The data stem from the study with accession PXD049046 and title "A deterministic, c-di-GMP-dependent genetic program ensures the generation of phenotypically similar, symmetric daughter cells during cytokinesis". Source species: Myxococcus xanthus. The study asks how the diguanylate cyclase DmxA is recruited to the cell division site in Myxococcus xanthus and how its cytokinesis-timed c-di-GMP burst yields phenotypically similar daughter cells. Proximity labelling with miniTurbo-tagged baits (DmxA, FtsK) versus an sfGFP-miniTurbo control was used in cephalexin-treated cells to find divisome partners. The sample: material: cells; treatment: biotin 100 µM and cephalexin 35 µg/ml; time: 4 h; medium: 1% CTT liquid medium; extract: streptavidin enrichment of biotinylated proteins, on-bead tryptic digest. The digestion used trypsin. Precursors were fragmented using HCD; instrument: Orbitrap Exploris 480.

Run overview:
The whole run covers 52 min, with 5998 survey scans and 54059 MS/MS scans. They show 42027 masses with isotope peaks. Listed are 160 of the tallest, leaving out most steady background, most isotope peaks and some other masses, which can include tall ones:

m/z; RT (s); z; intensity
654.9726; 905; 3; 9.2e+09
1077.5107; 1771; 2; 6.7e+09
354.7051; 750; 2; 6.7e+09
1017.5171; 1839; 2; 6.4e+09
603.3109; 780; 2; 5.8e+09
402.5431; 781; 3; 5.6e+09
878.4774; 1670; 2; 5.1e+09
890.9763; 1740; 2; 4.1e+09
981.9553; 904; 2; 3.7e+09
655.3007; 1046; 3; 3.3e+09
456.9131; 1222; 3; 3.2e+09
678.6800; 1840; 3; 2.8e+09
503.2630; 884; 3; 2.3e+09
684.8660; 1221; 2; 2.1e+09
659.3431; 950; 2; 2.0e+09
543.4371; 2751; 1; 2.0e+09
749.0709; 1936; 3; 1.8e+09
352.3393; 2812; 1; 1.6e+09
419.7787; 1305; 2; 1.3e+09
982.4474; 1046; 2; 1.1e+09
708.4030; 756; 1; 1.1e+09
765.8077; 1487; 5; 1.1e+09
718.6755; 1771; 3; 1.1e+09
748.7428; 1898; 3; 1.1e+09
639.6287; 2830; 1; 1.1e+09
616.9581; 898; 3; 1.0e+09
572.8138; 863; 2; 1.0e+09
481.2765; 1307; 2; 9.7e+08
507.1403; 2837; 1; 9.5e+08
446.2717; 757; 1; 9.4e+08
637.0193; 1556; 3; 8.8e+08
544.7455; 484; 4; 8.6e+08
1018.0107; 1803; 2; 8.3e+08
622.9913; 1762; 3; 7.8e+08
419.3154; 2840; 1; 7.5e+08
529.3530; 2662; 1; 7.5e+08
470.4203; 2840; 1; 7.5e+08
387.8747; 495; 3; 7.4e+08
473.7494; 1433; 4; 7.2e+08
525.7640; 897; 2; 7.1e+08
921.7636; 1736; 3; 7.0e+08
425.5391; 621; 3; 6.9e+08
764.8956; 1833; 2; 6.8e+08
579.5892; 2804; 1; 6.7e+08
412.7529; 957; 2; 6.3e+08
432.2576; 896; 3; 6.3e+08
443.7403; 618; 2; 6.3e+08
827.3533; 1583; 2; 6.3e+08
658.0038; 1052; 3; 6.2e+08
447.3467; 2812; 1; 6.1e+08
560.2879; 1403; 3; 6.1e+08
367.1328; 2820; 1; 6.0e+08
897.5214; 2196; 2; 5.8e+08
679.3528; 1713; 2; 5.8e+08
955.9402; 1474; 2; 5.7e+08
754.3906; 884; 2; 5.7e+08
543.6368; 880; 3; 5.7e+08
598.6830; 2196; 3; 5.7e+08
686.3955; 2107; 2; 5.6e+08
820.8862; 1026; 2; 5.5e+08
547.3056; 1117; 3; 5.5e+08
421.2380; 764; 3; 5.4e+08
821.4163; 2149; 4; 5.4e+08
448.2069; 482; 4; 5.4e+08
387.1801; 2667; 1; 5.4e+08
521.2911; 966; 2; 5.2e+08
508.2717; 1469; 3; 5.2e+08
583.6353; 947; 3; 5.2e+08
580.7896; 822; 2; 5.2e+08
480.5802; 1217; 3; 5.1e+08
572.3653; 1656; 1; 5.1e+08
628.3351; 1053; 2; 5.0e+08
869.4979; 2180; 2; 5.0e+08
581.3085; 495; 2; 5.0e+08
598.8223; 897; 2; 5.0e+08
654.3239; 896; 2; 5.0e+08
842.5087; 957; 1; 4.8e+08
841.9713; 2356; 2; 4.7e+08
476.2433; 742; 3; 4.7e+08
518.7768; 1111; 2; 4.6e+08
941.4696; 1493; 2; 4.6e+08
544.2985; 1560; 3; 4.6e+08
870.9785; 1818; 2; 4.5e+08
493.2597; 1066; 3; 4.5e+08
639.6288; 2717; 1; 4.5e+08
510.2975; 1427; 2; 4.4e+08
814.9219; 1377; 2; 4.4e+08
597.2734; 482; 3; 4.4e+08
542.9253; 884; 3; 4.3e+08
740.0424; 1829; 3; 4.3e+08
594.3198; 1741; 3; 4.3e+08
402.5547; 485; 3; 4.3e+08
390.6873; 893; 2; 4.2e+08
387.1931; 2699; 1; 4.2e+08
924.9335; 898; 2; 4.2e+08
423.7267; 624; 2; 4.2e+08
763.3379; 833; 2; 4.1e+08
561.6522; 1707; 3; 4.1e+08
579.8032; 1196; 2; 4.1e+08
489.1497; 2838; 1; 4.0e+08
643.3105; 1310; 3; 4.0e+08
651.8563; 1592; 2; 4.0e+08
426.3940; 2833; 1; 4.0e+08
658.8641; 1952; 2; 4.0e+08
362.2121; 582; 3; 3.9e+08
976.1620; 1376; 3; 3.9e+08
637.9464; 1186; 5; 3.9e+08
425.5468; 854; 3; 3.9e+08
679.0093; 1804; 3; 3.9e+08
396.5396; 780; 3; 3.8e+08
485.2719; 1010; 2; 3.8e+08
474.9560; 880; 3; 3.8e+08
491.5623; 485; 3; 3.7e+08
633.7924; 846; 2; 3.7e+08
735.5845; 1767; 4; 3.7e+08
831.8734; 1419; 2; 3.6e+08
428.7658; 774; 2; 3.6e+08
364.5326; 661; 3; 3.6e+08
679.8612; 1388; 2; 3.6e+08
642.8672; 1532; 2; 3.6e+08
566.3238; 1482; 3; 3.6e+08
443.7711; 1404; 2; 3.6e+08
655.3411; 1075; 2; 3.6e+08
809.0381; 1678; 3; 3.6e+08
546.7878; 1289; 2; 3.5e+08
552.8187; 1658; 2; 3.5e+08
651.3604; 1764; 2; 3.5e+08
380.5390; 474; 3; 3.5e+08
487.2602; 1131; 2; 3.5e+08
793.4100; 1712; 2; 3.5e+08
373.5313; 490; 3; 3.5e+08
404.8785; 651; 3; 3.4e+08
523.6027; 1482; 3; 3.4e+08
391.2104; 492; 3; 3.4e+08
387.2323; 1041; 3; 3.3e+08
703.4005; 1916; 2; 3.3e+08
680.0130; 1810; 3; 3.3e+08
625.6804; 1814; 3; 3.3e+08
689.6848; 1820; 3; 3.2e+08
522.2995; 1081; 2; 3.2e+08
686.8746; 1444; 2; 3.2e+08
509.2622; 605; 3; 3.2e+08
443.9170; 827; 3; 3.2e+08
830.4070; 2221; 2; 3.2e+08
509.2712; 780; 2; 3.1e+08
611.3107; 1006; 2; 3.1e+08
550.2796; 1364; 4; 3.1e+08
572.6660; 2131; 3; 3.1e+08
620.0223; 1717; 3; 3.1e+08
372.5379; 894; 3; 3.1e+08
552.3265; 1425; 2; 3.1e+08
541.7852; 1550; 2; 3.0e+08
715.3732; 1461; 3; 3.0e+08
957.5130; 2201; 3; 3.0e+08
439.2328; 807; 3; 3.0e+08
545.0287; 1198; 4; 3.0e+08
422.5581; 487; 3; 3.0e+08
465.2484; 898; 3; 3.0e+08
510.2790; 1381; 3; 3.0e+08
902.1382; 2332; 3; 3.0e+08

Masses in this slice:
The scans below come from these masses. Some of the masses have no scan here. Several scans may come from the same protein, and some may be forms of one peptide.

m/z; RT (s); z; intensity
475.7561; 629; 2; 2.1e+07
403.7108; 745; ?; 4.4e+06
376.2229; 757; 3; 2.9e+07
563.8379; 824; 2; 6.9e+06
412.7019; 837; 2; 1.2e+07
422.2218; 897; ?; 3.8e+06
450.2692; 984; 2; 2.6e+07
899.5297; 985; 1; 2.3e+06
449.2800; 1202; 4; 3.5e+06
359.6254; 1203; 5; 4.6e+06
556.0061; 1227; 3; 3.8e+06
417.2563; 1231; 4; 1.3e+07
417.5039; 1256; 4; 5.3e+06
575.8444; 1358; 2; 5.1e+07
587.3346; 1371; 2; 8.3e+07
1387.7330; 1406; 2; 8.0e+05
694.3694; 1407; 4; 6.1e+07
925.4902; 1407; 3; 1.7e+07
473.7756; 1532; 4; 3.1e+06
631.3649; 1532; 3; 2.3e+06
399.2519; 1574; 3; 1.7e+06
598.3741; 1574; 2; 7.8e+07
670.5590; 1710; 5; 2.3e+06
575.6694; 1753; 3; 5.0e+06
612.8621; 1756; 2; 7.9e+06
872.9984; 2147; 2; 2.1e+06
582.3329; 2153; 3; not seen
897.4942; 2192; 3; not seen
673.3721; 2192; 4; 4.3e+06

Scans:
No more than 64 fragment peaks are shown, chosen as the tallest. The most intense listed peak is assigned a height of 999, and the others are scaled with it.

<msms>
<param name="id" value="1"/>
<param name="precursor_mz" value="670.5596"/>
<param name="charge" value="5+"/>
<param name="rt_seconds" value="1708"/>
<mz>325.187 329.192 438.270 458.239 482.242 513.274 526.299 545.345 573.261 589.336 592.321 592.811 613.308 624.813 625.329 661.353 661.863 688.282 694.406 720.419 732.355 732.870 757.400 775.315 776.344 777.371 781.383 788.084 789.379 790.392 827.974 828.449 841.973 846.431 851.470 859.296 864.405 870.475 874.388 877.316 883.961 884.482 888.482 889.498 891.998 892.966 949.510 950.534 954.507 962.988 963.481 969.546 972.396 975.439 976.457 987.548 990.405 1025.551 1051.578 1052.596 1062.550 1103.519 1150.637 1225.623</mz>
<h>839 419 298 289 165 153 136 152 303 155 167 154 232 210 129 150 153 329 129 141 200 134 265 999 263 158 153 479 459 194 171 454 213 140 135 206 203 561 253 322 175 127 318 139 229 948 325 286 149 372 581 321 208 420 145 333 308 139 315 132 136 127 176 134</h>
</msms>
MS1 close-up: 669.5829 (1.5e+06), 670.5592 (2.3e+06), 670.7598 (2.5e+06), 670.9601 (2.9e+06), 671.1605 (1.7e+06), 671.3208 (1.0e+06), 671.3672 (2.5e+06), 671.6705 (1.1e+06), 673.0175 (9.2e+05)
Explained peaks: 329.192 is y3 +GPR, 458.239 is y4 +E, 573.261 is y5 +D, 688.282 is y6 +D, 775.315 is y7 +S, 874.388 is y8 +V, 975.439 is y9 +T, 962.988 is y18++, 788.084 is y22+++, 888.482 is b8, 987.548 is b9 +V, 757.400 is b7-H2O, 870.475 is b8-H2O, 969.546 is b9-H2O, 325.187 is PVQ internal, 438.270 is PVQI internal
Sequence: EGLFKAEIVPVQIPGKKPEDVVTVSDDEGPR (prob. 0.90)
Protein: acetyl-CoA C-acetyltransferase (MXAN_3791, Q1D5V0)

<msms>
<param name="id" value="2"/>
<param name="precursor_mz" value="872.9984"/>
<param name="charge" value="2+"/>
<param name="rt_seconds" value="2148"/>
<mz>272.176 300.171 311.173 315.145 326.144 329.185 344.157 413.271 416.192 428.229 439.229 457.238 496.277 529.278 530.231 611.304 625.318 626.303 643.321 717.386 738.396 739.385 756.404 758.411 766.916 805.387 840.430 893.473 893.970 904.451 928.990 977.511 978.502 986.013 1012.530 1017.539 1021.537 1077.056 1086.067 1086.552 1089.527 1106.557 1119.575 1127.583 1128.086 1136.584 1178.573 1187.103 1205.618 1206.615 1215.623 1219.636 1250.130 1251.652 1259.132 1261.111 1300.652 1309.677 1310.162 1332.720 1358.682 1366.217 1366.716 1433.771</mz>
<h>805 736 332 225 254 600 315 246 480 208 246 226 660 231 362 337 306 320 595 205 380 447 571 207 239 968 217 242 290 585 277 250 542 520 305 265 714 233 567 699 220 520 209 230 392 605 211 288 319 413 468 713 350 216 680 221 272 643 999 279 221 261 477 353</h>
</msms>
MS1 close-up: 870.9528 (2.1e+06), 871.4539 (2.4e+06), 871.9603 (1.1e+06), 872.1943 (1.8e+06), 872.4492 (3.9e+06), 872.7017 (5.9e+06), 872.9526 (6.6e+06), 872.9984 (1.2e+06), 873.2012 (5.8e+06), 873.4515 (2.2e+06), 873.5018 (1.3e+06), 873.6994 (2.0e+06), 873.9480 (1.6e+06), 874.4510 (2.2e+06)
Explained peaks: 439.229 is y7++, 978.502 is y8 +T, 1106.557 is y9 +Q, 1219.636 is y10 +L, 1332.720 is y11 +L, 1433.771 is y12 +T, 717.386 is y12++, 766.916 is y13++ +V, 413.271 is b4, 1089.527 is y9-NH3, 758.411 is y13-NH3++
Sequence: VLVTLLQTMQDLDKK (prob. 0.90)
Protein: acetyl-CoA C-acetyltransferase (MXAN_3791, Q1D5V0)

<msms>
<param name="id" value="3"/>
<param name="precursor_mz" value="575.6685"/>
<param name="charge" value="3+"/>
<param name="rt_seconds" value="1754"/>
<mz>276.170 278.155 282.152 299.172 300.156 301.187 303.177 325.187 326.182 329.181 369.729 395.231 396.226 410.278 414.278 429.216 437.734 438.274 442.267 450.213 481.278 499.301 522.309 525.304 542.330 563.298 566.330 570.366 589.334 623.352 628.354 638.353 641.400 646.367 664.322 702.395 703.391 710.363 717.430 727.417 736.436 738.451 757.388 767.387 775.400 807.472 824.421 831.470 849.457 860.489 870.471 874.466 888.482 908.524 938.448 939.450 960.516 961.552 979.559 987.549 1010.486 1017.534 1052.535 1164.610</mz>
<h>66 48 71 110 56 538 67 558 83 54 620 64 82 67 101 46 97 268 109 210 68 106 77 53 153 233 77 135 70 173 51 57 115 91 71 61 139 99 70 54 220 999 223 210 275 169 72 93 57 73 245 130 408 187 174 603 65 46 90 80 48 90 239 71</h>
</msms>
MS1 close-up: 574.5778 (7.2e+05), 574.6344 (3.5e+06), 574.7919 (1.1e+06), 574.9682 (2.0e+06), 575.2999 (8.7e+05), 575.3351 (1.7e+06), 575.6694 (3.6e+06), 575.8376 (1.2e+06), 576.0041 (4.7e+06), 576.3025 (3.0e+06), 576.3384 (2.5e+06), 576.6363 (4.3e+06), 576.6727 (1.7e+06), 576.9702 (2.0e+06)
Explained peaks: 301.187 is y3 +PGK, 542.330 is y5 +QI, 641.400 is y6 +V, 738.451 is y7 +P, 369.729 is y7++, 300.156 is b3 +EGL, 775.400 is b7, 888.482 is b8 +I, 987.549 is b9 +V, 525.304 is y5-NH3, 429.216 is b4-H2O, 757.388 is b7-H2O, 870.471 is b8-H2O, 860.489 is a8, 276.170 is FK internal, 325.187 is PVQ internal, 329.181 is KAE internal, 396.226 is QIPG internal, 438.274 is PVQI internal, 442.267 is KAEI internal
Sequence: EGLFKAEIVPVQIPGK (prob. 0.99)
Protein: acetyl-CoA C-acetyltransferase (MXAN_3791, Q1D5V0)
Looks chimeric with: KLGTGLFGGEGFIM(ox)QR [z=3] - 303.177 is y2, 450.213 is y3, 563.298 is y4, 570.366 is b6, 710.363 is y5, 717.430 is b7, 767.387 is y6, 831.470 is b9, 960.516 is b10, 1017.534 is b11, 1164.610 is b12

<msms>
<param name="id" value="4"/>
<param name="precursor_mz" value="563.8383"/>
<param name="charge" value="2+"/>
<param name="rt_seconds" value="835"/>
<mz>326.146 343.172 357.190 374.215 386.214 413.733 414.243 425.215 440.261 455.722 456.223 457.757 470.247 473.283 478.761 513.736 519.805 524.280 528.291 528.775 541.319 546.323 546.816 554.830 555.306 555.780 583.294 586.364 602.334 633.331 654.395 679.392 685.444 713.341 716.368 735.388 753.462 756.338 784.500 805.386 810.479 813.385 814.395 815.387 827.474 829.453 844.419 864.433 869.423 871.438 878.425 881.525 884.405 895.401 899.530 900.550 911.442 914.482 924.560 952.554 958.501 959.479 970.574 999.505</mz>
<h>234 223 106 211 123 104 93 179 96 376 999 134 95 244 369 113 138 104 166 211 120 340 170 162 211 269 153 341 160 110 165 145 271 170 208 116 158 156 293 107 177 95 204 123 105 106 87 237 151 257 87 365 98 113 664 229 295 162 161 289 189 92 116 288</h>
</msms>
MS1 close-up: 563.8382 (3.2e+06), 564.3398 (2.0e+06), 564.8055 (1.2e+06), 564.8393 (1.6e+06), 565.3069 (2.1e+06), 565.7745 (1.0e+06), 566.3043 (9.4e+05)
Explained peaks: 374.215 is y4, 473.283 is y5 +V, 586.364 is y6 +I, 685.444 is y7 +V, 784.500 is y8 +V, 899.530 is y9 +D, 343.172 is b3 +ARD, 541.319 is b5 +VV, 654.395 is b6 +I, 753.462 is b7 +V, 810.479 is b8 +G, 881.525 is b9 +A, 952.554 is b10 +A, 357.190 is y4-NH3, 519.805 is y10-NH3++, 326.146 is b3-NH3, 425.215 is b4-NH3, 524.280 is b5-NH3, 924.560 is a10, 554.830 is parent-H2O++
Sequence: ARDVVIVGAAR (prob. 0.99)
Protein: acetyl-CoA C-acetyltransferase (MXAN_3791, Q1D5V0)

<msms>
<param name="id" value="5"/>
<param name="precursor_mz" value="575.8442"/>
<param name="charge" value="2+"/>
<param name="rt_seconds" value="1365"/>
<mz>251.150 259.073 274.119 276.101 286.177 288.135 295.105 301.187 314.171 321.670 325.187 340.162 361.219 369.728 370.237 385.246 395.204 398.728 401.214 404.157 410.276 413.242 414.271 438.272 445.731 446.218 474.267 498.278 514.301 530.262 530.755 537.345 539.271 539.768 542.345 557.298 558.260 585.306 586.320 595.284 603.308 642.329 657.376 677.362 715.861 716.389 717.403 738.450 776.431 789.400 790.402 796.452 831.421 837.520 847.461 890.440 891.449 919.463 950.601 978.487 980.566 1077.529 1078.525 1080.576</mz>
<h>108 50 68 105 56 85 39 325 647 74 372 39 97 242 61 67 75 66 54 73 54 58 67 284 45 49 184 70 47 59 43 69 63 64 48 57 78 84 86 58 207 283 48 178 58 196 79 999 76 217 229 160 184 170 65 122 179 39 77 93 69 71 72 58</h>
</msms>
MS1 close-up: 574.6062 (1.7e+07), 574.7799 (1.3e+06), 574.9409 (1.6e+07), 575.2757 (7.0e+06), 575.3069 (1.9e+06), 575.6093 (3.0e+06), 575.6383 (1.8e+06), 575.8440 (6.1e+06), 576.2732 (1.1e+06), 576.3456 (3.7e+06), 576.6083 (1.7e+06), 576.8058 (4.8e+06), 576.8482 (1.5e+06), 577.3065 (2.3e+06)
Compared with scan 3, this peptide measures about 574.31 Da lighter. Recurring here: that scan's y3, y7 and y7++. Shifted by that mass: scan 3's b8 to 314.171 (b3 here), b9 to 413.242 (b4 here).
Explained peaks: 301.187 is y3 +PGK, 414.271 is y4 +I, 738.450 is y7 +PVQ, 369.728 is y7++, 837.520 is y8 +V, 950.601 is y9 +I, 314.171 is b3 +AEI, 413.242 is b4 +V, 361.219 is y7-NH3++, 286.177 is a3, 385.246 is a4, 325.187 is PVQ internal, 438.272 is PVQI internal
Sequence: AEIVPVQIPGK (prob. 0.99)
Protein: acetyl-CoA C-acetyltransferase (MXAN_3791, Q1D5V0)

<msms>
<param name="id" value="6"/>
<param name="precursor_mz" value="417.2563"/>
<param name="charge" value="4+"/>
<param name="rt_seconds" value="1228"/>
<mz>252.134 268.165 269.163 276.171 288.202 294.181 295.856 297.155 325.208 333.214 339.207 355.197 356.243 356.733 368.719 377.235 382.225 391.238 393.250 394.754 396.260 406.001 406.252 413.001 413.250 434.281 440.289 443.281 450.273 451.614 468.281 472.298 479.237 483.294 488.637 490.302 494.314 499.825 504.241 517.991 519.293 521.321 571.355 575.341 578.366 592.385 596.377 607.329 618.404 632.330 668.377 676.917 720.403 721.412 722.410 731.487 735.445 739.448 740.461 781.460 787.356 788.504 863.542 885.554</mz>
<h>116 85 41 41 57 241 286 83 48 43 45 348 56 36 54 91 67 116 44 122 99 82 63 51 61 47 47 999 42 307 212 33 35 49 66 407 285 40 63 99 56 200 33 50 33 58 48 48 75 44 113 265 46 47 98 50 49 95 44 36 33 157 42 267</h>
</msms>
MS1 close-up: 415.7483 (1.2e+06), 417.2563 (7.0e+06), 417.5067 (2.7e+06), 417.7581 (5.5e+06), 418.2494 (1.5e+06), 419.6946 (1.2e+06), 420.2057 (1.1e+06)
Explained peaks: 294.181 is y2 +FK, 393.250 is y3 +V, 490.302 is y4 +P, 618.404 is y5 +K, 731.487 is y6 +L, 788.504 is y7 +G, 394.754 is y7++, 885.554 is y8 +P, 443.281 is y8++, 295.856 is y8+++, 499.825 is y9++ +I, 676.917 is y12++ +PEK, 451.614 is y12+++, 494.314 is y13+++ +K, 517.991 is y14+++ +A, 668.377 is b6, 781.460 is b7 +I, 391.238 is b7++, 276.171 is y2-H2O, 297.155 is b3-NH3, 382.225 is b7-H2O++, 413.001 is parent-NH3++++, 268.165 is IPG internal, 355.197 is KPE internal, 396.260 is KIPG internal, 468.281 is PEKI internal, 483.294 is KPEK internal, 592.385 is PGLKPV internal, 413.250 is parent-NH3++++ iso1
Sequence: NAKPEKIPGLKPVFK (prob. 0.99)
Protein: acetyl-CoA C-acetyltransferase (MXAN_3791, Q1D5V0)

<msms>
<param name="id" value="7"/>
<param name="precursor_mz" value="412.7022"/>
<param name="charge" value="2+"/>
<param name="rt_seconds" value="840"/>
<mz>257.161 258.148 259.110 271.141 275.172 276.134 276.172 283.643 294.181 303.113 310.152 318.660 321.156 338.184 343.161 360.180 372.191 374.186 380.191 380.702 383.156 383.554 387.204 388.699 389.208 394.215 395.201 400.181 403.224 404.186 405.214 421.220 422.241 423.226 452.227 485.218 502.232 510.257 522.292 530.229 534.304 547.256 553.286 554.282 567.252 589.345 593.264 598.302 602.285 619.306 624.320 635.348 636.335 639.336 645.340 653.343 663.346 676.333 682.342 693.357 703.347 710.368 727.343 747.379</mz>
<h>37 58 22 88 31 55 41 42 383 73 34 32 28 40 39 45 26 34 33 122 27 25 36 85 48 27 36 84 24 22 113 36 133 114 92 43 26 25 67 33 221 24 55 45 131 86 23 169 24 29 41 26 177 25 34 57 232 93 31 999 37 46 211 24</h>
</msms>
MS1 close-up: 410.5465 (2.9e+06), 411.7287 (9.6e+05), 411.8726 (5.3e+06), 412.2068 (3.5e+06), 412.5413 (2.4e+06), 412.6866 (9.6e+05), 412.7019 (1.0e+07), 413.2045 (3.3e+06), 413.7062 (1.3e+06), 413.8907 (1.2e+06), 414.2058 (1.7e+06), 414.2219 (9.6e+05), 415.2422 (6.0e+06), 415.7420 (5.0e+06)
Explained peaks: 294.181 is y2 +FK, 423.226 is y3 +E, 522.292 is y4 +V, 636.335 is y5 +N, 693.357 is y6 +G, 303.113 is b3 +MGN, 276.172 is y2-H2O, 405.214 is y3-H2O, 619.306 is y5-NH3, 676.333 is y6-NH3, 404.186 is parent-NH3++, 271.141 is GNV internal, 343.161 is NVE internal, 400.181 is GNVE internal
Sequence: MGNVEFK (prob. 0.99)
Protein: acetyl-CoA C-acetyltransferase (MXAN_3791, Q1D5V0)

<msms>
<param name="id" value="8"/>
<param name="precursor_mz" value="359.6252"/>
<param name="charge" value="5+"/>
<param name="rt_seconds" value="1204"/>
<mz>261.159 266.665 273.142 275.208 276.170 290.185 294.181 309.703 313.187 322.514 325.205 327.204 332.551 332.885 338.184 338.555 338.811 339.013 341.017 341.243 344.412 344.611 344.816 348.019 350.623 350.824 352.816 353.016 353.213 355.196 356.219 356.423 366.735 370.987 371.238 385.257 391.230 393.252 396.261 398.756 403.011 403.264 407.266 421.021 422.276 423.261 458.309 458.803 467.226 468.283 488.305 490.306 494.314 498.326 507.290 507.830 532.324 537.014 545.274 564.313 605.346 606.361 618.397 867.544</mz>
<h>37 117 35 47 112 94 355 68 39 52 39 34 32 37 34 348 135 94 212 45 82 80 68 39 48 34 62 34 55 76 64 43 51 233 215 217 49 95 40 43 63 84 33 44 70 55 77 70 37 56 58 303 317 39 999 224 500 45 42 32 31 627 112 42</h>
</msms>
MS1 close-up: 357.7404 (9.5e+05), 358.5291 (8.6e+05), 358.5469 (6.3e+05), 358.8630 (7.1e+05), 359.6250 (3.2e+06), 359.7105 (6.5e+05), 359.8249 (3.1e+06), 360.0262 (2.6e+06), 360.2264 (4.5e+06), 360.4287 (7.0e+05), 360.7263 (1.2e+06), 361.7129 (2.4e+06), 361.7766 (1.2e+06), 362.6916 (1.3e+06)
Against scan 6, this peptide measures about 128.09 Da heavier. The peaks in common include that scan's b7++. Shifted by that mass, divided by the ion's charge: scan 6's y2 to 422.276 (y3 here), y4 to 618.397 (y5 here), y7++ to 458.803 (y8++ here), y8+++ to 338.555 (y9+++ here), y12+++ to 494.314 (y13+++ here).
Explained peaks: 275.208 is y2 +KK, 422.276 is y3 +F, 618.397 is y5 +PV, 309.703 is y5++, 458.803 is y8++ +GLK, 338.555 is y9+++ +P, 494.314 is y13+++, 537.014 is y14+++ +K, 391.230 is b7++, 261.159 is b7+++, 356.219 is parent-NH3^5, 356.423 is parent-NH3^5 iso1
Sequence: NAKPEKIPGLKPVFKK (prob. 0.90)
Protein: acetyl-CoA C-acetyltransferase (MXAN_3791, Q1D5V0)

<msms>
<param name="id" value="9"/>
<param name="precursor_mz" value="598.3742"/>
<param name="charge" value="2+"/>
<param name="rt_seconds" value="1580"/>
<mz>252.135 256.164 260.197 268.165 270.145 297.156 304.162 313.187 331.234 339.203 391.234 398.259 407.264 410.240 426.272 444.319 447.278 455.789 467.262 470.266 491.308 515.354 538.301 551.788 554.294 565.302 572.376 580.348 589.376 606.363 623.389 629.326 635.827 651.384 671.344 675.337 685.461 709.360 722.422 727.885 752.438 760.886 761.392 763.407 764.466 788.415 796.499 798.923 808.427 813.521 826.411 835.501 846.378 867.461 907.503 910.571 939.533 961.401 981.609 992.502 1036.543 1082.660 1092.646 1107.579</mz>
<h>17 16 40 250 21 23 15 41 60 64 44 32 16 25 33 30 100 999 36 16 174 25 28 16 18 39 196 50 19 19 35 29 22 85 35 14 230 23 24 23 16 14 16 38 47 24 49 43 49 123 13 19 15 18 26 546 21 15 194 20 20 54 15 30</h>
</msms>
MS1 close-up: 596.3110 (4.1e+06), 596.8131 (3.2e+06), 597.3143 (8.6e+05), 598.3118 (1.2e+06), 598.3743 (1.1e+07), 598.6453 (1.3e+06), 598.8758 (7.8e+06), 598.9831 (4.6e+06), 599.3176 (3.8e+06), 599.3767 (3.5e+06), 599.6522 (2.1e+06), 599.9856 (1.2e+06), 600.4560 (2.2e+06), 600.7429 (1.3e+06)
Explained peaks: 260.197 is y2 +IK, 331.234 is y3 +A, 444.319 is y4 +I, 515.354 is y5 +A, 572.376 is y6 +G, 685.461 is y7 +L, 813.521 is y8 +Q, 407.264 is y8++, 910.571 is y9 +P, 455.789 is y9++, 981.609 is y10 +A, 491.308 is y10++, 1082.660 is y11 +T, 796.499 is y8-NH3, 447.278 is y9-NH3++, 268.165 is b3-H2O, 606.363 is b6-H2O, 256.164 is AIA internal, 297.156 is APQ internal, 313.187 is GAIA internal, 339.203 is PQL internal, 410.240 is APQL internal, 467.262 is PQLGA internal, 580.348 is PQLGAI internal
Sequence: LTAPQLGAIAIK (prob. 0.99)
Protein: acetyl-CoA C-acetyltransferase (MXAN_3791, Q1D5V0)
Looks chimeric with: TPAALAYAEVVDRYQK [z=3] - 270.145 is b3, 709.360 is y5, 808.427 is y6, 907.503 is y7, 1036.543 is y8, 1107.579 is y9

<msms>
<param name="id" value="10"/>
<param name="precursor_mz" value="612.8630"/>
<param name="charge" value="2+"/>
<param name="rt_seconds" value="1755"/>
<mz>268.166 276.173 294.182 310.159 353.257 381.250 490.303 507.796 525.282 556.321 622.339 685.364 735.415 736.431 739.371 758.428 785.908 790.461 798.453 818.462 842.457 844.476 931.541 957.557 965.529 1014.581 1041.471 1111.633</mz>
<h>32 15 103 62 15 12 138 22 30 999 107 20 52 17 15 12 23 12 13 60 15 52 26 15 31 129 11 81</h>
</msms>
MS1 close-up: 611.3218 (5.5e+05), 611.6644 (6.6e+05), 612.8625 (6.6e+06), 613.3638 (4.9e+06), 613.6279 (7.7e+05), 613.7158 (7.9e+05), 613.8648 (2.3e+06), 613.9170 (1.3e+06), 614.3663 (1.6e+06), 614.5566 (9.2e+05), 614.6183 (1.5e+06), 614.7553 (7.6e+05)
Explained peaks: 294.182 is y2 +FK, 490.303 is y4 +PV, 844.476 is y5 +K(bio), 957.557 is y6 +L, 1014.581 is y7 +G, 507.796 is y7++, 1111.633 is y8 +P, 556.321 is y8++, 268.166 is b3 +IPG, 381.250 is b4 +L, 931.541 is b7 +K(bio)PV, 276.173 is y2-H2O, 353.257 is a4, 525.282 is GLK(bio) internal, 622.339 is PGLK(bio) internal, 818.462 is PGLK(bio)PV internal
Sequence: IPGLK(bio)PVFK (prob. 0.90)
Protein: acetyl-CoA C-acetyltransferase (MXAN_3791, Q1D5V0)

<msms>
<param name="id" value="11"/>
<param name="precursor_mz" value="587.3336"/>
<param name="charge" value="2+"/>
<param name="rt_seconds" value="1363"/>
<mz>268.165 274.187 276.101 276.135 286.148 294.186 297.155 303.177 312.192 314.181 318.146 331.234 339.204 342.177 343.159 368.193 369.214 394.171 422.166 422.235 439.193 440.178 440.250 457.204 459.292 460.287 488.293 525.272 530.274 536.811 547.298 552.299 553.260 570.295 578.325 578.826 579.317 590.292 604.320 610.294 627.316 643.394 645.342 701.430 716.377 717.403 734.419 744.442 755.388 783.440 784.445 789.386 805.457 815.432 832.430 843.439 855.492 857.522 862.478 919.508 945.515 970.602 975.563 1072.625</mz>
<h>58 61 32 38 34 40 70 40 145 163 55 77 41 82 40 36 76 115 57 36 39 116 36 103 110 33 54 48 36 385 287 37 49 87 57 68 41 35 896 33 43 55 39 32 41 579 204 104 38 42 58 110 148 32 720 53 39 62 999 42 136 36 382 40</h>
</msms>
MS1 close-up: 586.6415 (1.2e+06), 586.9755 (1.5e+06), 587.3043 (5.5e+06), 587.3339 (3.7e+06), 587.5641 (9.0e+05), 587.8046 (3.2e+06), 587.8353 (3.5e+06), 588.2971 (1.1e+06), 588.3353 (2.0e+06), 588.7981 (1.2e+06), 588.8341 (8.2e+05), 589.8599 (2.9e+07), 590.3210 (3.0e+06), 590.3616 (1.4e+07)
Explained peaks: 331.234 is y3 +LAK, 459.292 is y5 +GA, 734.419 is y7 +FQ, 805.457 is y8 +A, 862.478 is y9 +G, 975.563 is y10 +I, 1072.625 is y11 +P, 536.811 is y11++, 312.192 is b3 +TPI, 369.214 is b4 +G, 440.250 is b5 +A, 843.439 is b9, 422.235 is b5-H2O, 578.325 is parent-H2O++, 578.826 is parent-NH3++, 268.165 is PIG internal, 276.135 is FQ internal, 339.204 is PIGA internal
Sequence: TPIGAFQGALAK (prob. 0.99)
Protein: acetyl-CoA C-acetyltransferase (MXAN_3791, Q1D5V0)
Looks chimeric with: GGNLDLGPFQR [z=2] - 303.177 is y2, 342.177 is b4, 457.204 is b5, 547.298 is y4, 604.320 is y5, 717.403 is y6, 832.430 is y7, 945.515 is y8

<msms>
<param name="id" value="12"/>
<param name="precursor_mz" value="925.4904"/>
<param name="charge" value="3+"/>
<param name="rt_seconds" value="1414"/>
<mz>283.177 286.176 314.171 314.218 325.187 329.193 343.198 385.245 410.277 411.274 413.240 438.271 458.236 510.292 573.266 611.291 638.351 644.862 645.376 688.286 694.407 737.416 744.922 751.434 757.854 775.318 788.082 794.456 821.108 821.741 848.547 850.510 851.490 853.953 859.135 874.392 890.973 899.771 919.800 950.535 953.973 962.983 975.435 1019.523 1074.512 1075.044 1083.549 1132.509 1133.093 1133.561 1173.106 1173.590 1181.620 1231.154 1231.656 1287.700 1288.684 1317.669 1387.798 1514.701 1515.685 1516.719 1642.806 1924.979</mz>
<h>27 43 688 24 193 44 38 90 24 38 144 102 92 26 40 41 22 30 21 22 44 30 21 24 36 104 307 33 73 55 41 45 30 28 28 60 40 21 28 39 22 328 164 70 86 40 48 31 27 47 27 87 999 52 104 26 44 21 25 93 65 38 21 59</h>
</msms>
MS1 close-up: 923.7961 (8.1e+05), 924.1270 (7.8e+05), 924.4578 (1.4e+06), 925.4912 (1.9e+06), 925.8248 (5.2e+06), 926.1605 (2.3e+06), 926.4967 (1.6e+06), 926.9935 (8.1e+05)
Against scan 1, this peptide measures about 574.31 Da lighter. The peaks in common include scan 1's y3, y4, y5, y6, y7, y8, y9 and y18++. Shifted by that mass: that scan's b8 to 314.171 (b3 here), b9 to 413.240 (b4 here).
Explained peaks: 329.193 is y3 +GPR, 458.236 is y4 +E, 573.266 is y5 +D, 688.286 is y6 +D, 775.318 is y7 +S, 874.392 is y8 +V, 975.435 is y9 +T, 1074.512 is y10 +V, 1173.590 is y11 +V, 1514.701 is y14 +PED, 757.854 is y14++, 1642.806 is y15 +K, 1924.979 is y18 +PGK, 962.983 is y18++, 1019.523 is y19++ +I, 1083.549 is y20++ +Q, 1133.093 is y21++ +V, 1181.620 is y22++ +P, 1231.154 is y23++ +V, 821.108 is y23+++, 1287.700 is y24++ +I, 314.171 is b3 +AEI, 413.240 is b4 +V, 510.292 is b5 +P, 737.416 is b7 +VQ, 850.510 is b8 +I, 953.973 is y18-H2O++, 1075.044 is y20-NH3++, 1173.106 is y22-NH3++, 286.176 is a3, 385.245 is a4, 919.800 is parent-NH3+++, 283.177 is PGK internal, 314.218 is GKK internal, 325.187 is PVQ internal, 411.274 is PGKK internal, 438.271 is PVQI internal, 1231.656 is y23++ iso1
Sequence: AEIVPVQIPGKKPEDVVTVSDDEGPR (prob. 0.99)
Protein: acetyl-CoA C-acetyltransferase (MXAN_3791, Q1D5V0)

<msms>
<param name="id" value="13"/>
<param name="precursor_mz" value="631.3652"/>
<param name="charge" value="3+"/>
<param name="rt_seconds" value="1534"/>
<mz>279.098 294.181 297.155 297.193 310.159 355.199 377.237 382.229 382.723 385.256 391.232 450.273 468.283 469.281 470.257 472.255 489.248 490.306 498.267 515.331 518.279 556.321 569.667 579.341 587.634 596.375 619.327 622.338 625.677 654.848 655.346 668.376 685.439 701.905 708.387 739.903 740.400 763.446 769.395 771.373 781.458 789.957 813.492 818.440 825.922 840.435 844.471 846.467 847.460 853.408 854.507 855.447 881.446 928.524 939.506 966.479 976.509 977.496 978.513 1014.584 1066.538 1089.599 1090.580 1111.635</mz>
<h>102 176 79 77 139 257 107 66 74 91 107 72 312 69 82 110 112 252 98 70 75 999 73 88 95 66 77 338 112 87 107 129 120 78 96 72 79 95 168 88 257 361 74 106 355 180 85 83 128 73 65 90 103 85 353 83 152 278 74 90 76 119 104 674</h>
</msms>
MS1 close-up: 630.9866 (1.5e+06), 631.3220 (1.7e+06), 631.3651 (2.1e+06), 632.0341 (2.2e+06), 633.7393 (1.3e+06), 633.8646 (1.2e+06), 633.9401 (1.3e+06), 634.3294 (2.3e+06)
Relative to scan 6, this peptide measures about 226.08 Da heavier. Shared peaks include that scan's b6, b7, b7++, y2 and y4. Shifted by that mass, divided by the ion's charge: scan 6's y5 to 844.471, y7 to 1014.584, y8 to 1111.635, y8++ to 556.321, y12++ to 789.957.
Explained peaks: 294.181 is y2 +FK, 490.306 is y4 +PV, 844.471 is y5 +K(bio), 1014.584 is y7 +GL, 1111.635 is y8 +P, 556.321 is y8++, 789.957 is y12++, 668.376 is b6, 781.458 is b7 +I, 391.232 is b7++, 701.905 is b11++, 297.155 is b3-NH3, 763.446 is b7-H2O, 382.229 is b7-H2O++, 382.723 is b7-NH3++, 297.193 is AKP internal, 355.199 is KPE internal, 468.283 is PEKI internal, 622.338 is PGLK(bio) internal
Sequence: NAKPEKIPGLK(bio)PVFK (prob. 0.90)
Protein: acetyl-CoA C-acetyltransferase (MXAN_3791, Q1D5V0)

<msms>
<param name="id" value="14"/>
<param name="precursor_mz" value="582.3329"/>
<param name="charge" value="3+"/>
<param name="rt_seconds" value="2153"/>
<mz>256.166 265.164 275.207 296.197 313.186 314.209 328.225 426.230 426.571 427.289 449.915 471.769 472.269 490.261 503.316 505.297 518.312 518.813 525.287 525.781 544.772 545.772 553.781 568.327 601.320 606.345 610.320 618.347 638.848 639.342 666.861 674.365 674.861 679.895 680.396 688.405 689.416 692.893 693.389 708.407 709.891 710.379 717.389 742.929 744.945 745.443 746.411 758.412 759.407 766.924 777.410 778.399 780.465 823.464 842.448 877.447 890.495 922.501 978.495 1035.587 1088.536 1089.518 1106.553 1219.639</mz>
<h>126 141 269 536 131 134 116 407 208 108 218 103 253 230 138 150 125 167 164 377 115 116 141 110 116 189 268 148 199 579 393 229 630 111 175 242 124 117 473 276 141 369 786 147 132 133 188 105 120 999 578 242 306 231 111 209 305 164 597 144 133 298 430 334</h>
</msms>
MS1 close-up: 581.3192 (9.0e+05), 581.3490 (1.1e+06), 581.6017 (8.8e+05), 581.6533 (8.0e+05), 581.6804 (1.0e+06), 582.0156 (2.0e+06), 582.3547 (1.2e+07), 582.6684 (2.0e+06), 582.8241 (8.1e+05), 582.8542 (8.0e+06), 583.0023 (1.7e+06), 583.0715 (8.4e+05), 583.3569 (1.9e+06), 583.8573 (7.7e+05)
The same neutral mass as scan 2, in a different charge state and at about the same time. Shared peaks include scan 2's y8, y9, y10, y12++ and y13++.
Explained peaks: 275.207 is y2 +KK, 503.316 is y4 +LD, 618.347 is y5 +D, 746.411 is y6 +Q, 877.447 is y7 +M, 978.495 is y8 +T, 1106.553 is y9 +Q, 553.781 is y9++, 1219.639 is y10 +L, 610.320 is y10++, 666.861 is y11++ +L, 717.389 is y12++ +T, 766.924 is y13++ +V, 823.464 is y14++ +L, 601.320 is y5-NH3, 1088.536 is y9-H2O, 1089.518 is y9-NH3, 544.772 is y9-H2O++, 758.412 is y13-NH3++, 296.197 is LVT-H2O internal, 314.209 is LVT internal, 328.225 is TLL internal
Sequence: VLVTLLQTMQDLDKK (prob. 0.99)
Protein: acetyl-CoA C-acetyltransferase (MXAN_3791, Q1D5V0)
Looks chimeric with: QPAAVHALAHAINAALGNTGTTVK [z=4] - 505.297 is y5, 606.345 is y6, 777.410 is y8, 890.495 is y9

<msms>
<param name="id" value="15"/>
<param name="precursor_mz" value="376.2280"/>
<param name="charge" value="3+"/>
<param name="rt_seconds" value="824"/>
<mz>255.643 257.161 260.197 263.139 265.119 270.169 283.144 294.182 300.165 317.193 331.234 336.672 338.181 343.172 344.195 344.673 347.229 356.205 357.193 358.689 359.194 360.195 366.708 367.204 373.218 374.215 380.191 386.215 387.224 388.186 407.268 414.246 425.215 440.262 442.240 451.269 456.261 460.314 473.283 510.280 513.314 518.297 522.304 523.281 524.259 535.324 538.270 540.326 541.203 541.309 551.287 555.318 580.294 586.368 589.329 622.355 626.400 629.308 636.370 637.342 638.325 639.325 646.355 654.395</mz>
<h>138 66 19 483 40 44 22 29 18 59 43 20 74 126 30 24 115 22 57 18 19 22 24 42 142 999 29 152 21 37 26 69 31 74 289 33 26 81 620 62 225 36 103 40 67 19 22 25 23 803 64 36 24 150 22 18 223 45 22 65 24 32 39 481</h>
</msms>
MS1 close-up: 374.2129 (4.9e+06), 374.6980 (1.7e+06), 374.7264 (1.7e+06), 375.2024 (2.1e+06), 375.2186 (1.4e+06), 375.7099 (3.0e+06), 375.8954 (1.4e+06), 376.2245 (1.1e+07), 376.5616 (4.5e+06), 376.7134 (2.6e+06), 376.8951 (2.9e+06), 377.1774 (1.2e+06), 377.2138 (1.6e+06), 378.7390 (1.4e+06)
The same neutral mass as scan 4, in a different charge state and at about the same time. Recurring here: that scan's b3, b5, b6, y4, y5 and y6.
Explained peaks: 317.193 is y3 +AAR, 374.215 is y4 +G, 473.283 is y5 +V, 586.368 is y6 +I, 343.172 is b3 +ARD, 442.240 is b4 +V, 541.309 is b5 +V, 654.395 is b6 +I, 300.165 is y3-NH3, 356.205 is y4-H2O, 456.261 is y5-NH3, 425.215 is b4-NH3, 414.246 is a4, 513.314 is a5, 626.400 is a6
Sequence: ARDVVIVGAAR (prob. 0.99)
Protein: acetyl-CoA C-acetyltransferase (MXAN_3791, Q1D5V0)

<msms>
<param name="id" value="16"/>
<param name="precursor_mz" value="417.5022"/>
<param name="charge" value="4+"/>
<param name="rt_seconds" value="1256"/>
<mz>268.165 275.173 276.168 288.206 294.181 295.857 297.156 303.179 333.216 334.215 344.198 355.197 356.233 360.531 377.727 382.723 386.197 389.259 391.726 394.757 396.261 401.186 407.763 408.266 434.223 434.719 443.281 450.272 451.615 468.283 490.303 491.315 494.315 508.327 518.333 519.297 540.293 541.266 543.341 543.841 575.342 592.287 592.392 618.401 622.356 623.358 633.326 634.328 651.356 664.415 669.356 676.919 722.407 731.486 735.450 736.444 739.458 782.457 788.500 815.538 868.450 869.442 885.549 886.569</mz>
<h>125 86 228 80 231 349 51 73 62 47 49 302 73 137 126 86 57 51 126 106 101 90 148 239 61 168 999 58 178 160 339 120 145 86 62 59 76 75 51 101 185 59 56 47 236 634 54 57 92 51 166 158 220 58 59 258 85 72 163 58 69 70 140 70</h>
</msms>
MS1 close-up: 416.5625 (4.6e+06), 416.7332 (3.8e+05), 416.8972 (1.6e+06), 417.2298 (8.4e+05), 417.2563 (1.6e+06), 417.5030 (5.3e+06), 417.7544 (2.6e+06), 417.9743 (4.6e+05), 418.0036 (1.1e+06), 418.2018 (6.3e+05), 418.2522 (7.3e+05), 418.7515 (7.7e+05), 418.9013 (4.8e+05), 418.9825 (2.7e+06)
Relative to scan 6, this peptide measures about 0.98 Da heavier. Shared peaks include scan 6's y7, y7++, y8, y8++, y8+++, y12++, y12+++ and y13+++. Shifted by that mass, divided by the ion's charge: that scan's b6 to 669.356, b7++ to 391.726.
Explained peaks: 294.181 is y2 +FK, 490.303 is y4 +PV, 618.401 is y5 +K, 731.486 is y6 +L, 788.500 is y7 +G, 394.757 is y7++, 885.549 is y8 +P, 443.281 is y8++, 295.857 is y8+++, 676.919 is y12++, 451.615 is y12+++, 494.315 is y13+++ +K, 541.266 is b5, 669.356 is b6 +K, 391.726 is b7++ +I, 491.315 is y9-NH3++, 297.156 is b3-H2O, 651.356 is b6-H2O, 382.723 is b7-H2O++, 268.165 is IPG internal, 344.198 is PVF internal, 355.197 is KPE internal, 396.261 is KIPG internal, 468.283 is PEKI internal, 622.356 is PEKIPG internal
Sequence: N(deam)AKPEKIPGLKPVFK (prob. 0.95)
Protein: acetyl-CoA C-acetyltransferase (MXAN_3791, Q1D5V0)

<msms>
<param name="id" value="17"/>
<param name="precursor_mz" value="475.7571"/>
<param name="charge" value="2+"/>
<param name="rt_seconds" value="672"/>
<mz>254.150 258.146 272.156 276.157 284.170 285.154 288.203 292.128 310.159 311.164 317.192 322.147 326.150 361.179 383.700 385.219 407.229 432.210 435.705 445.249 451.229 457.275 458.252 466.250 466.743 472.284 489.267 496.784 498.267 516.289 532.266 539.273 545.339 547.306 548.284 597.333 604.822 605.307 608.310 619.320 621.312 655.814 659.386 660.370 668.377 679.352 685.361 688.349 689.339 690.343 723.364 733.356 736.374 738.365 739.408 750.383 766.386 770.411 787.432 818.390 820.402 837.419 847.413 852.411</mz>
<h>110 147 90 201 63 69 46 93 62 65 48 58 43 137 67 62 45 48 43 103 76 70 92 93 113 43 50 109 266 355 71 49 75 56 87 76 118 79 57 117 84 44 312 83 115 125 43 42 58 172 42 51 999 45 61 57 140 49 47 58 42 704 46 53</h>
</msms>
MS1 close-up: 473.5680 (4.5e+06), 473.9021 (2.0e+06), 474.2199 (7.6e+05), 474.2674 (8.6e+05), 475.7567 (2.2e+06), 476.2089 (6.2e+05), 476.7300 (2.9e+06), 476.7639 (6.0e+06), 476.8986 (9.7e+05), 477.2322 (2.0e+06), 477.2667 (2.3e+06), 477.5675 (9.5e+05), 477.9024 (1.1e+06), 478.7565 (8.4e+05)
Explained peaks: 317.192 is y3 +AAR, 445.249 is y4 +Q, 516.289 is y5 +A, 679.352 is y6 +Y, 736.374 is y7 +G, 837.419 is y8 +T, 272.156 is b3 +ITG, 820.402 is y8-NH3, 254.150 is b3-H2O, 466.743 is parent-H2O++, 292.128 is GYA internal
Sequence: ITGYAQAAR (prob. 0.99)
Protein: acetyl-CoA C-acetyltransferase (MXAN_3791, Q1D5V0)
Looks chimeric with: GEFAYTHK [z=2] - 284.170 is y2, 385.219 is y3, 548.284 is y4, 619.320 is y5, 766.386 is y6

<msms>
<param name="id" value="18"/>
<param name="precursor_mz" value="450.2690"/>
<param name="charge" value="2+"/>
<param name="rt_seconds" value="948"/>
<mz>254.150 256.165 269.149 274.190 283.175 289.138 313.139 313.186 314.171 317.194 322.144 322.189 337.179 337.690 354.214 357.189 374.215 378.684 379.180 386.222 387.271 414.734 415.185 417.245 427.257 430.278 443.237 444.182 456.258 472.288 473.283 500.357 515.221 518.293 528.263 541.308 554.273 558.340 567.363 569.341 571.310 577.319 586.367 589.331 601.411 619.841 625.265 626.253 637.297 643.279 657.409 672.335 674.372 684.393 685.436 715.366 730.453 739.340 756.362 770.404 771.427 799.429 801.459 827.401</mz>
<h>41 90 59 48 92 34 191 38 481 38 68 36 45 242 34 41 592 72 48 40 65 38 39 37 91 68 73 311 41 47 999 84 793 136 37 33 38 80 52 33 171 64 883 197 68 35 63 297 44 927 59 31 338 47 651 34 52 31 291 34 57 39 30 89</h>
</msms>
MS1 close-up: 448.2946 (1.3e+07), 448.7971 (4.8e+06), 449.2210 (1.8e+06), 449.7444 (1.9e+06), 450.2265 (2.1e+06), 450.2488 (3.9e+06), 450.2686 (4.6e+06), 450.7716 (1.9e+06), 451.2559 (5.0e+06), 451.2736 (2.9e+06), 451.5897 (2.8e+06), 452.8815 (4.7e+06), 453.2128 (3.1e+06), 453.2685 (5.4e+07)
Against scan 4, this peptide measures about 227.14 Da lighter. The peaks in common include scan 4's y4, y5, y6 and y7. Shifted by that mass: scan 4's b6 to 427.257 (b4 here).
Explained peaks: 317.194 is y3 +AAR, 374.215 is y4 +G, 473.283 is y5 +V, 586.367 is y6 +I, 685.436 is y7 +V, 314.171 is b3 +DVV, 427.257 is b4 +I, 357.189 is y4-NH3, 456.258 is y5-NH3, 569.341 is y6-NH3
Sequence: DVVIVGAAR (prob. 0.99)
Protein: acetyl-CoA C-acetyltransferase (MXAN_3791, Q1D5V0)

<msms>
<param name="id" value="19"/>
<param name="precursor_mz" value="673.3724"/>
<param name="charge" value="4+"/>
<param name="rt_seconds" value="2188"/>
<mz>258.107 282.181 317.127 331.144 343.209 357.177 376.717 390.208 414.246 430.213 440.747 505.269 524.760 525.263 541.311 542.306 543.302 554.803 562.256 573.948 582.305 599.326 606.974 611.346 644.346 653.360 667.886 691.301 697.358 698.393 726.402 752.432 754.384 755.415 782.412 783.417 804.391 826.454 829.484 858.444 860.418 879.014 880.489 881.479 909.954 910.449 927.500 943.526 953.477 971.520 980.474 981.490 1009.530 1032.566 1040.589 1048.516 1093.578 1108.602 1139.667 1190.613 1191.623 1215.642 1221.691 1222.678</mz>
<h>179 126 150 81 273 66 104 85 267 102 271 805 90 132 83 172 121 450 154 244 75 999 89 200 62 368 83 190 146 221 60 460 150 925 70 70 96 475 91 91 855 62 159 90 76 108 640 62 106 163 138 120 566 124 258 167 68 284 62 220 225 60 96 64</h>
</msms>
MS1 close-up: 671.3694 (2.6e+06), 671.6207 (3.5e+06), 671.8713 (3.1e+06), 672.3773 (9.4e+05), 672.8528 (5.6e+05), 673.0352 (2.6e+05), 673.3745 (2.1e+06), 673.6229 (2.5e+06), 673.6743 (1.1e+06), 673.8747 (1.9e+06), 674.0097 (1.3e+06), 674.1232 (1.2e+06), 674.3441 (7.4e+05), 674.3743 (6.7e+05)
Explained peaks: 343.209 is y3 +PAR, 414.246 is y4 +A, 542.306 is y5 +Q, 599.326 is y6 +G, 698.393 is y7 +V, 755.415 is y8 +G, 826.454 is y9 +A, 927.500 is y10 +T, 1040.589 is y11 +L, 653.360 is b7, 752.432 is b8 +V, 376.717 is b8++, 880.489 is b9 +Q, 440.747 is b9++, 1009.530 is b10 +E, 505.269 is b10++, 1108.602 is b11 +V, 554.803 is b11++, 1221.691 is b12 +I, 611.346 is b12++, 667.886 is b13++ +L, 582.305 is y6-NH3, 258.107 is QE internal, 317.127 is GC(cam)V internal, 331.144 is LGC(cam) internal, 357.177 is VQE internal, 430.213 is LGC(cam)V internal, 525.263 is PEAVQ internal
Sequence: AGVKPEAVQEVILGC(cam)VLTAGVGQAPAR (prob. 0.99)
Protein: acetyl-CoA C-acetyltransferase (MXAN_3791, Q1D5V0)

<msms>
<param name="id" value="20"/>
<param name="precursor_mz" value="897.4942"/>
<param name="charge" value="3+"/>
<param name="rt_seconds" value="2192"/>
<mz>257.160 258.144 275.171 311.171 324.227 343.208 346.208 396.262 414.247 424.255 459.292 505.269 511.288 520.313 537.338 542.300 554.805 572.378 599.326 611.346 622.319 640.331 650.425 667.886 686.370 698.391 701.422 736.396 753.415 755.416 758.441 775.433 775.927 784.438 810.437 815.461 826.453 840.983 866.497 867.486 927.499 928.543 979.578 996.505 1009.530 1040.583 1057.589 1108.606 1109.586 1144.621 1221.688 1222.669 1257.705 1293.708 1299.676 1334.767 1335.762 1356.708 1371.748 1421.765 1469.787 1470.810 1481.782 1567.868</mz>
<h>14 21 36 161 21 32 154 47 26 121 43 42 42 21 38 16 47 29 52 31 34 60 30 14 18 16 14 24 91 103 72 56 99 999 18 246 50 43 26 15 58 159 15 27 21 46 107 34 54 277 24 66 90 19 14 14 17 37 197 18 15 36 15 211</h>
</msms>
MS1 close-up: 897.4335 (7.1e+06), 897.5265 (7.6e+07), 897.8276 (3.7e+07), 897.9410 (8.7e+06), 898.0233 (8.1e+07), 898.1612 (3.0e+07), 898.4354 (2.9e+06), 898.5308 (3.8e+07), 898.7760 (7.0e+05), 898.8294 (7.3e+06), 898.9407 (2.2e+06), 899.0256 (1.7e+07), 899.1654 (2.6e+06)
Same neutral mass as scan 19, in a different charge state and at about the same time. Shared peaks include that scan's y4, y5, y6, y7, y8, y9, y10 and y11.
Explained peaks: 343.208 is y3 +PAR, 414.247 is y4 +A, 542.300 is y5 +Q, 599.326 is y6 +G, 698.391 is y7 +V, 755.416 is y8 +G, 826.453 is y9 +A, 927.499 is y10 +T, 1040.583 is y11 +L, 1299.676 is y13 +C(cam)V, 1356.708 is y14 +G, 1469.787 is y15 +L, 1009.530 is b10, 505.269 is b10++, 1108.606 is b11 +V, 554.805 is b11++, 1221.688 is b12 +I, 611.346 is b12++, 1334.767 is b13 +L, 667.886 is b13++, 1335.762 is b13 iso1
Sequence: AGVKPEAVQEVILGC(cam)VLTAGVGQAPAR (prob. 0.99)
Protein: acetyl-CoA C-acetyltransferase (MXAN_3791, Q1D5V0)
Looks chimeric with: IIPVNLSELGGELIAQK [z=2] - 275.171 is y2, 324.227 is b3, 346.208 is y3, 459.292 is y4, 537.338 is b5, 572.378 is y5, 650.425 is b6, 701.422 is y6, 758.441 is y7, 815.461 is y8, 866.497 is b8, 928.543 is y9, 979.578 is b9, 1057.589 is y10, 1144.621 is y11, 1222.669 is b12, 1257.705 is y12, 1371.748 is y13, 1470.810 is y14, 1567.868 is y15

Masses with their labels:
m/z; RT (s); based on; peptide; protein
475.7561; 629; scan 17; ITGYAQAAR; acetyl-CoA C-acetyltransferase (Q1D5V0)
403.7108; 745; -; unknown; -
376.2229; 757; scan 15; ARDVVIVGAAR; acetyl-CoA C-acetyltransferase (Q1D5V0)
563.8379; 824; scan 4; ARDVVIVGAAR; acetyl-CoA C-acetyltransferase (Q1D5V0)
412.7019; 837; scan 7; MGNVEFK; acetyl-CoA C-acetyltransferase (Q1D5V0)
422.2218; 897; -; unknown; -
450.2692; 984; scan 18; DVVIVGAAR; acetyl-CoA C-acetyltransferase (Q1D5V0)
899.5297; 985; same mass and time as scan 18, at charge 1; DVVIVGAAR; acetyl-CoA C-acetyltransferase (Q1D5V0)
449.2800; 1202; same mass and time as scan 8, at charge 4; NAKPEKIPGLKPVFKK; acetyl-CoA C-acetyltransferase (Q1D5V0)
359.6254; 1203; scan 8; NAKPEKIPGLKPVFKK; acetyl-CoA C-acetyltransferase (Q1D5V0)
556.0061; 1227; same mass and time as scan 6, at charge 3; NAKPEKIPGLKPVFK; acetyl-CoA C-acetyltransferase (Q1D5V0)
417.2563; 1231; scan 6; NAKPEKIPGLKPVFK; acetyl-CoA C-acetyltransferase (Q1D5V0)
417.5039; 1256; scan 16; N(deam)AKPEKIPGLKPVFK; acetyl-CoA C-acetyltransferase (Q1D5V0)
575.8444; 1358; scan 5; AEIVPVQIPGK; acetyl-CoA C-acetyltransferase (Q1D5V0)
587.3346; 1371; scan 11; TPIGAFQGALAK; acetyl-CoA C-acetyltransferase (Q1D5V0)
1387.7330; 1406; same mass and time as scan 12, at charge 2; AEIVPVQIPGKKPEDVVTVSDDEGPR; acetyl-CoA C-acetyltransferase (Q1D5V0)
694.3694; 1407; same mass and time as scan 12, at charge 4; AEIVPVQIPGKKPEDVVTVSDDEGPR; acetyl-CoA C-acetyltransferase (Q1D5V0)
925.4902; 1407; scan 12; AEIVPVQIPGKKPEDVVTVSDDEGPR; acetyl-CoA C-acetyltransferase (Q1D5V0)
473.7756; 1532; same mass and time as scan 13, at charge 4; NAKPEKIPGLK(bio)PVFK; acetyl-CoA C-acetyltransferase (Q1D5V0)
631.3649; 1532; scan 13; NAKPEKIPGLK(bio)PVFK; acetyl-CoA C-acetyltransferase (Q1D5V0)
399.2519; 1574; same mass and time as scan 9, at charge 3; LTAPQLGAIAIK; acetyl-CoA C-acetyltransferase (Q1D5V0)
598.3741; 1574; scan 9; LTAPQLGAIAIK; acetyl-CoA C-acetyltransferase (Q1D5V0)
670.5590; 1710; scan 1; EGLFKAEIVPVQIPGKKPEDVVTVSDDEGPR; acetyl-CoA C-acetyltransferase (Q1D5V0)
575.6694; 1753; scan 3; EGLFKAEIVPVQIPGK; acetyl-CoA C-acetyltransferase (Q1D5V0)
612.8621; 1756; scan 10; IPGLK(bio)PVFK; acetyl-CoA C-acetyltransferase (Q1D5V0)
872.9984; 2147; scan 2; VLVTLLQTMQDLDKK; acetyl-CoA C-acetyltransferase (Q1D5V0)
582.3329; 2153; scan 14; VLVTLLQTMQDLDKK; acetyl-CoA C-acetyltransferase (Q1D5V0)
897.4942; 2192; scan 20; AGVKPEAVQEVILGC(cam)VLTAGVGQAPAR; acetyl-CoA C-acetyltransferase (Q1D5V0)
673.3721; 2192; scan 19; AGVKPEAVQEVILGC(cam)VLTAGVGQAPAR; acetyl-CoA C-acetyltransferase (Q1D5V0)

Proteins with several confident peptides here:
- Scans 1, 2, 3, 4, 5, 6, 7, 8, 9, 10, 11, 12, 13, 14, 15, 16, 17, 18, 19 and 20: 15 peptides of acetyl-CoA C-acetyltransferase (MXAN_3791, Q1D5V0). These scans cover residues 2-36, 42-68, 135-141, 193-239, 277-285 and 359-373 of its 393 residues.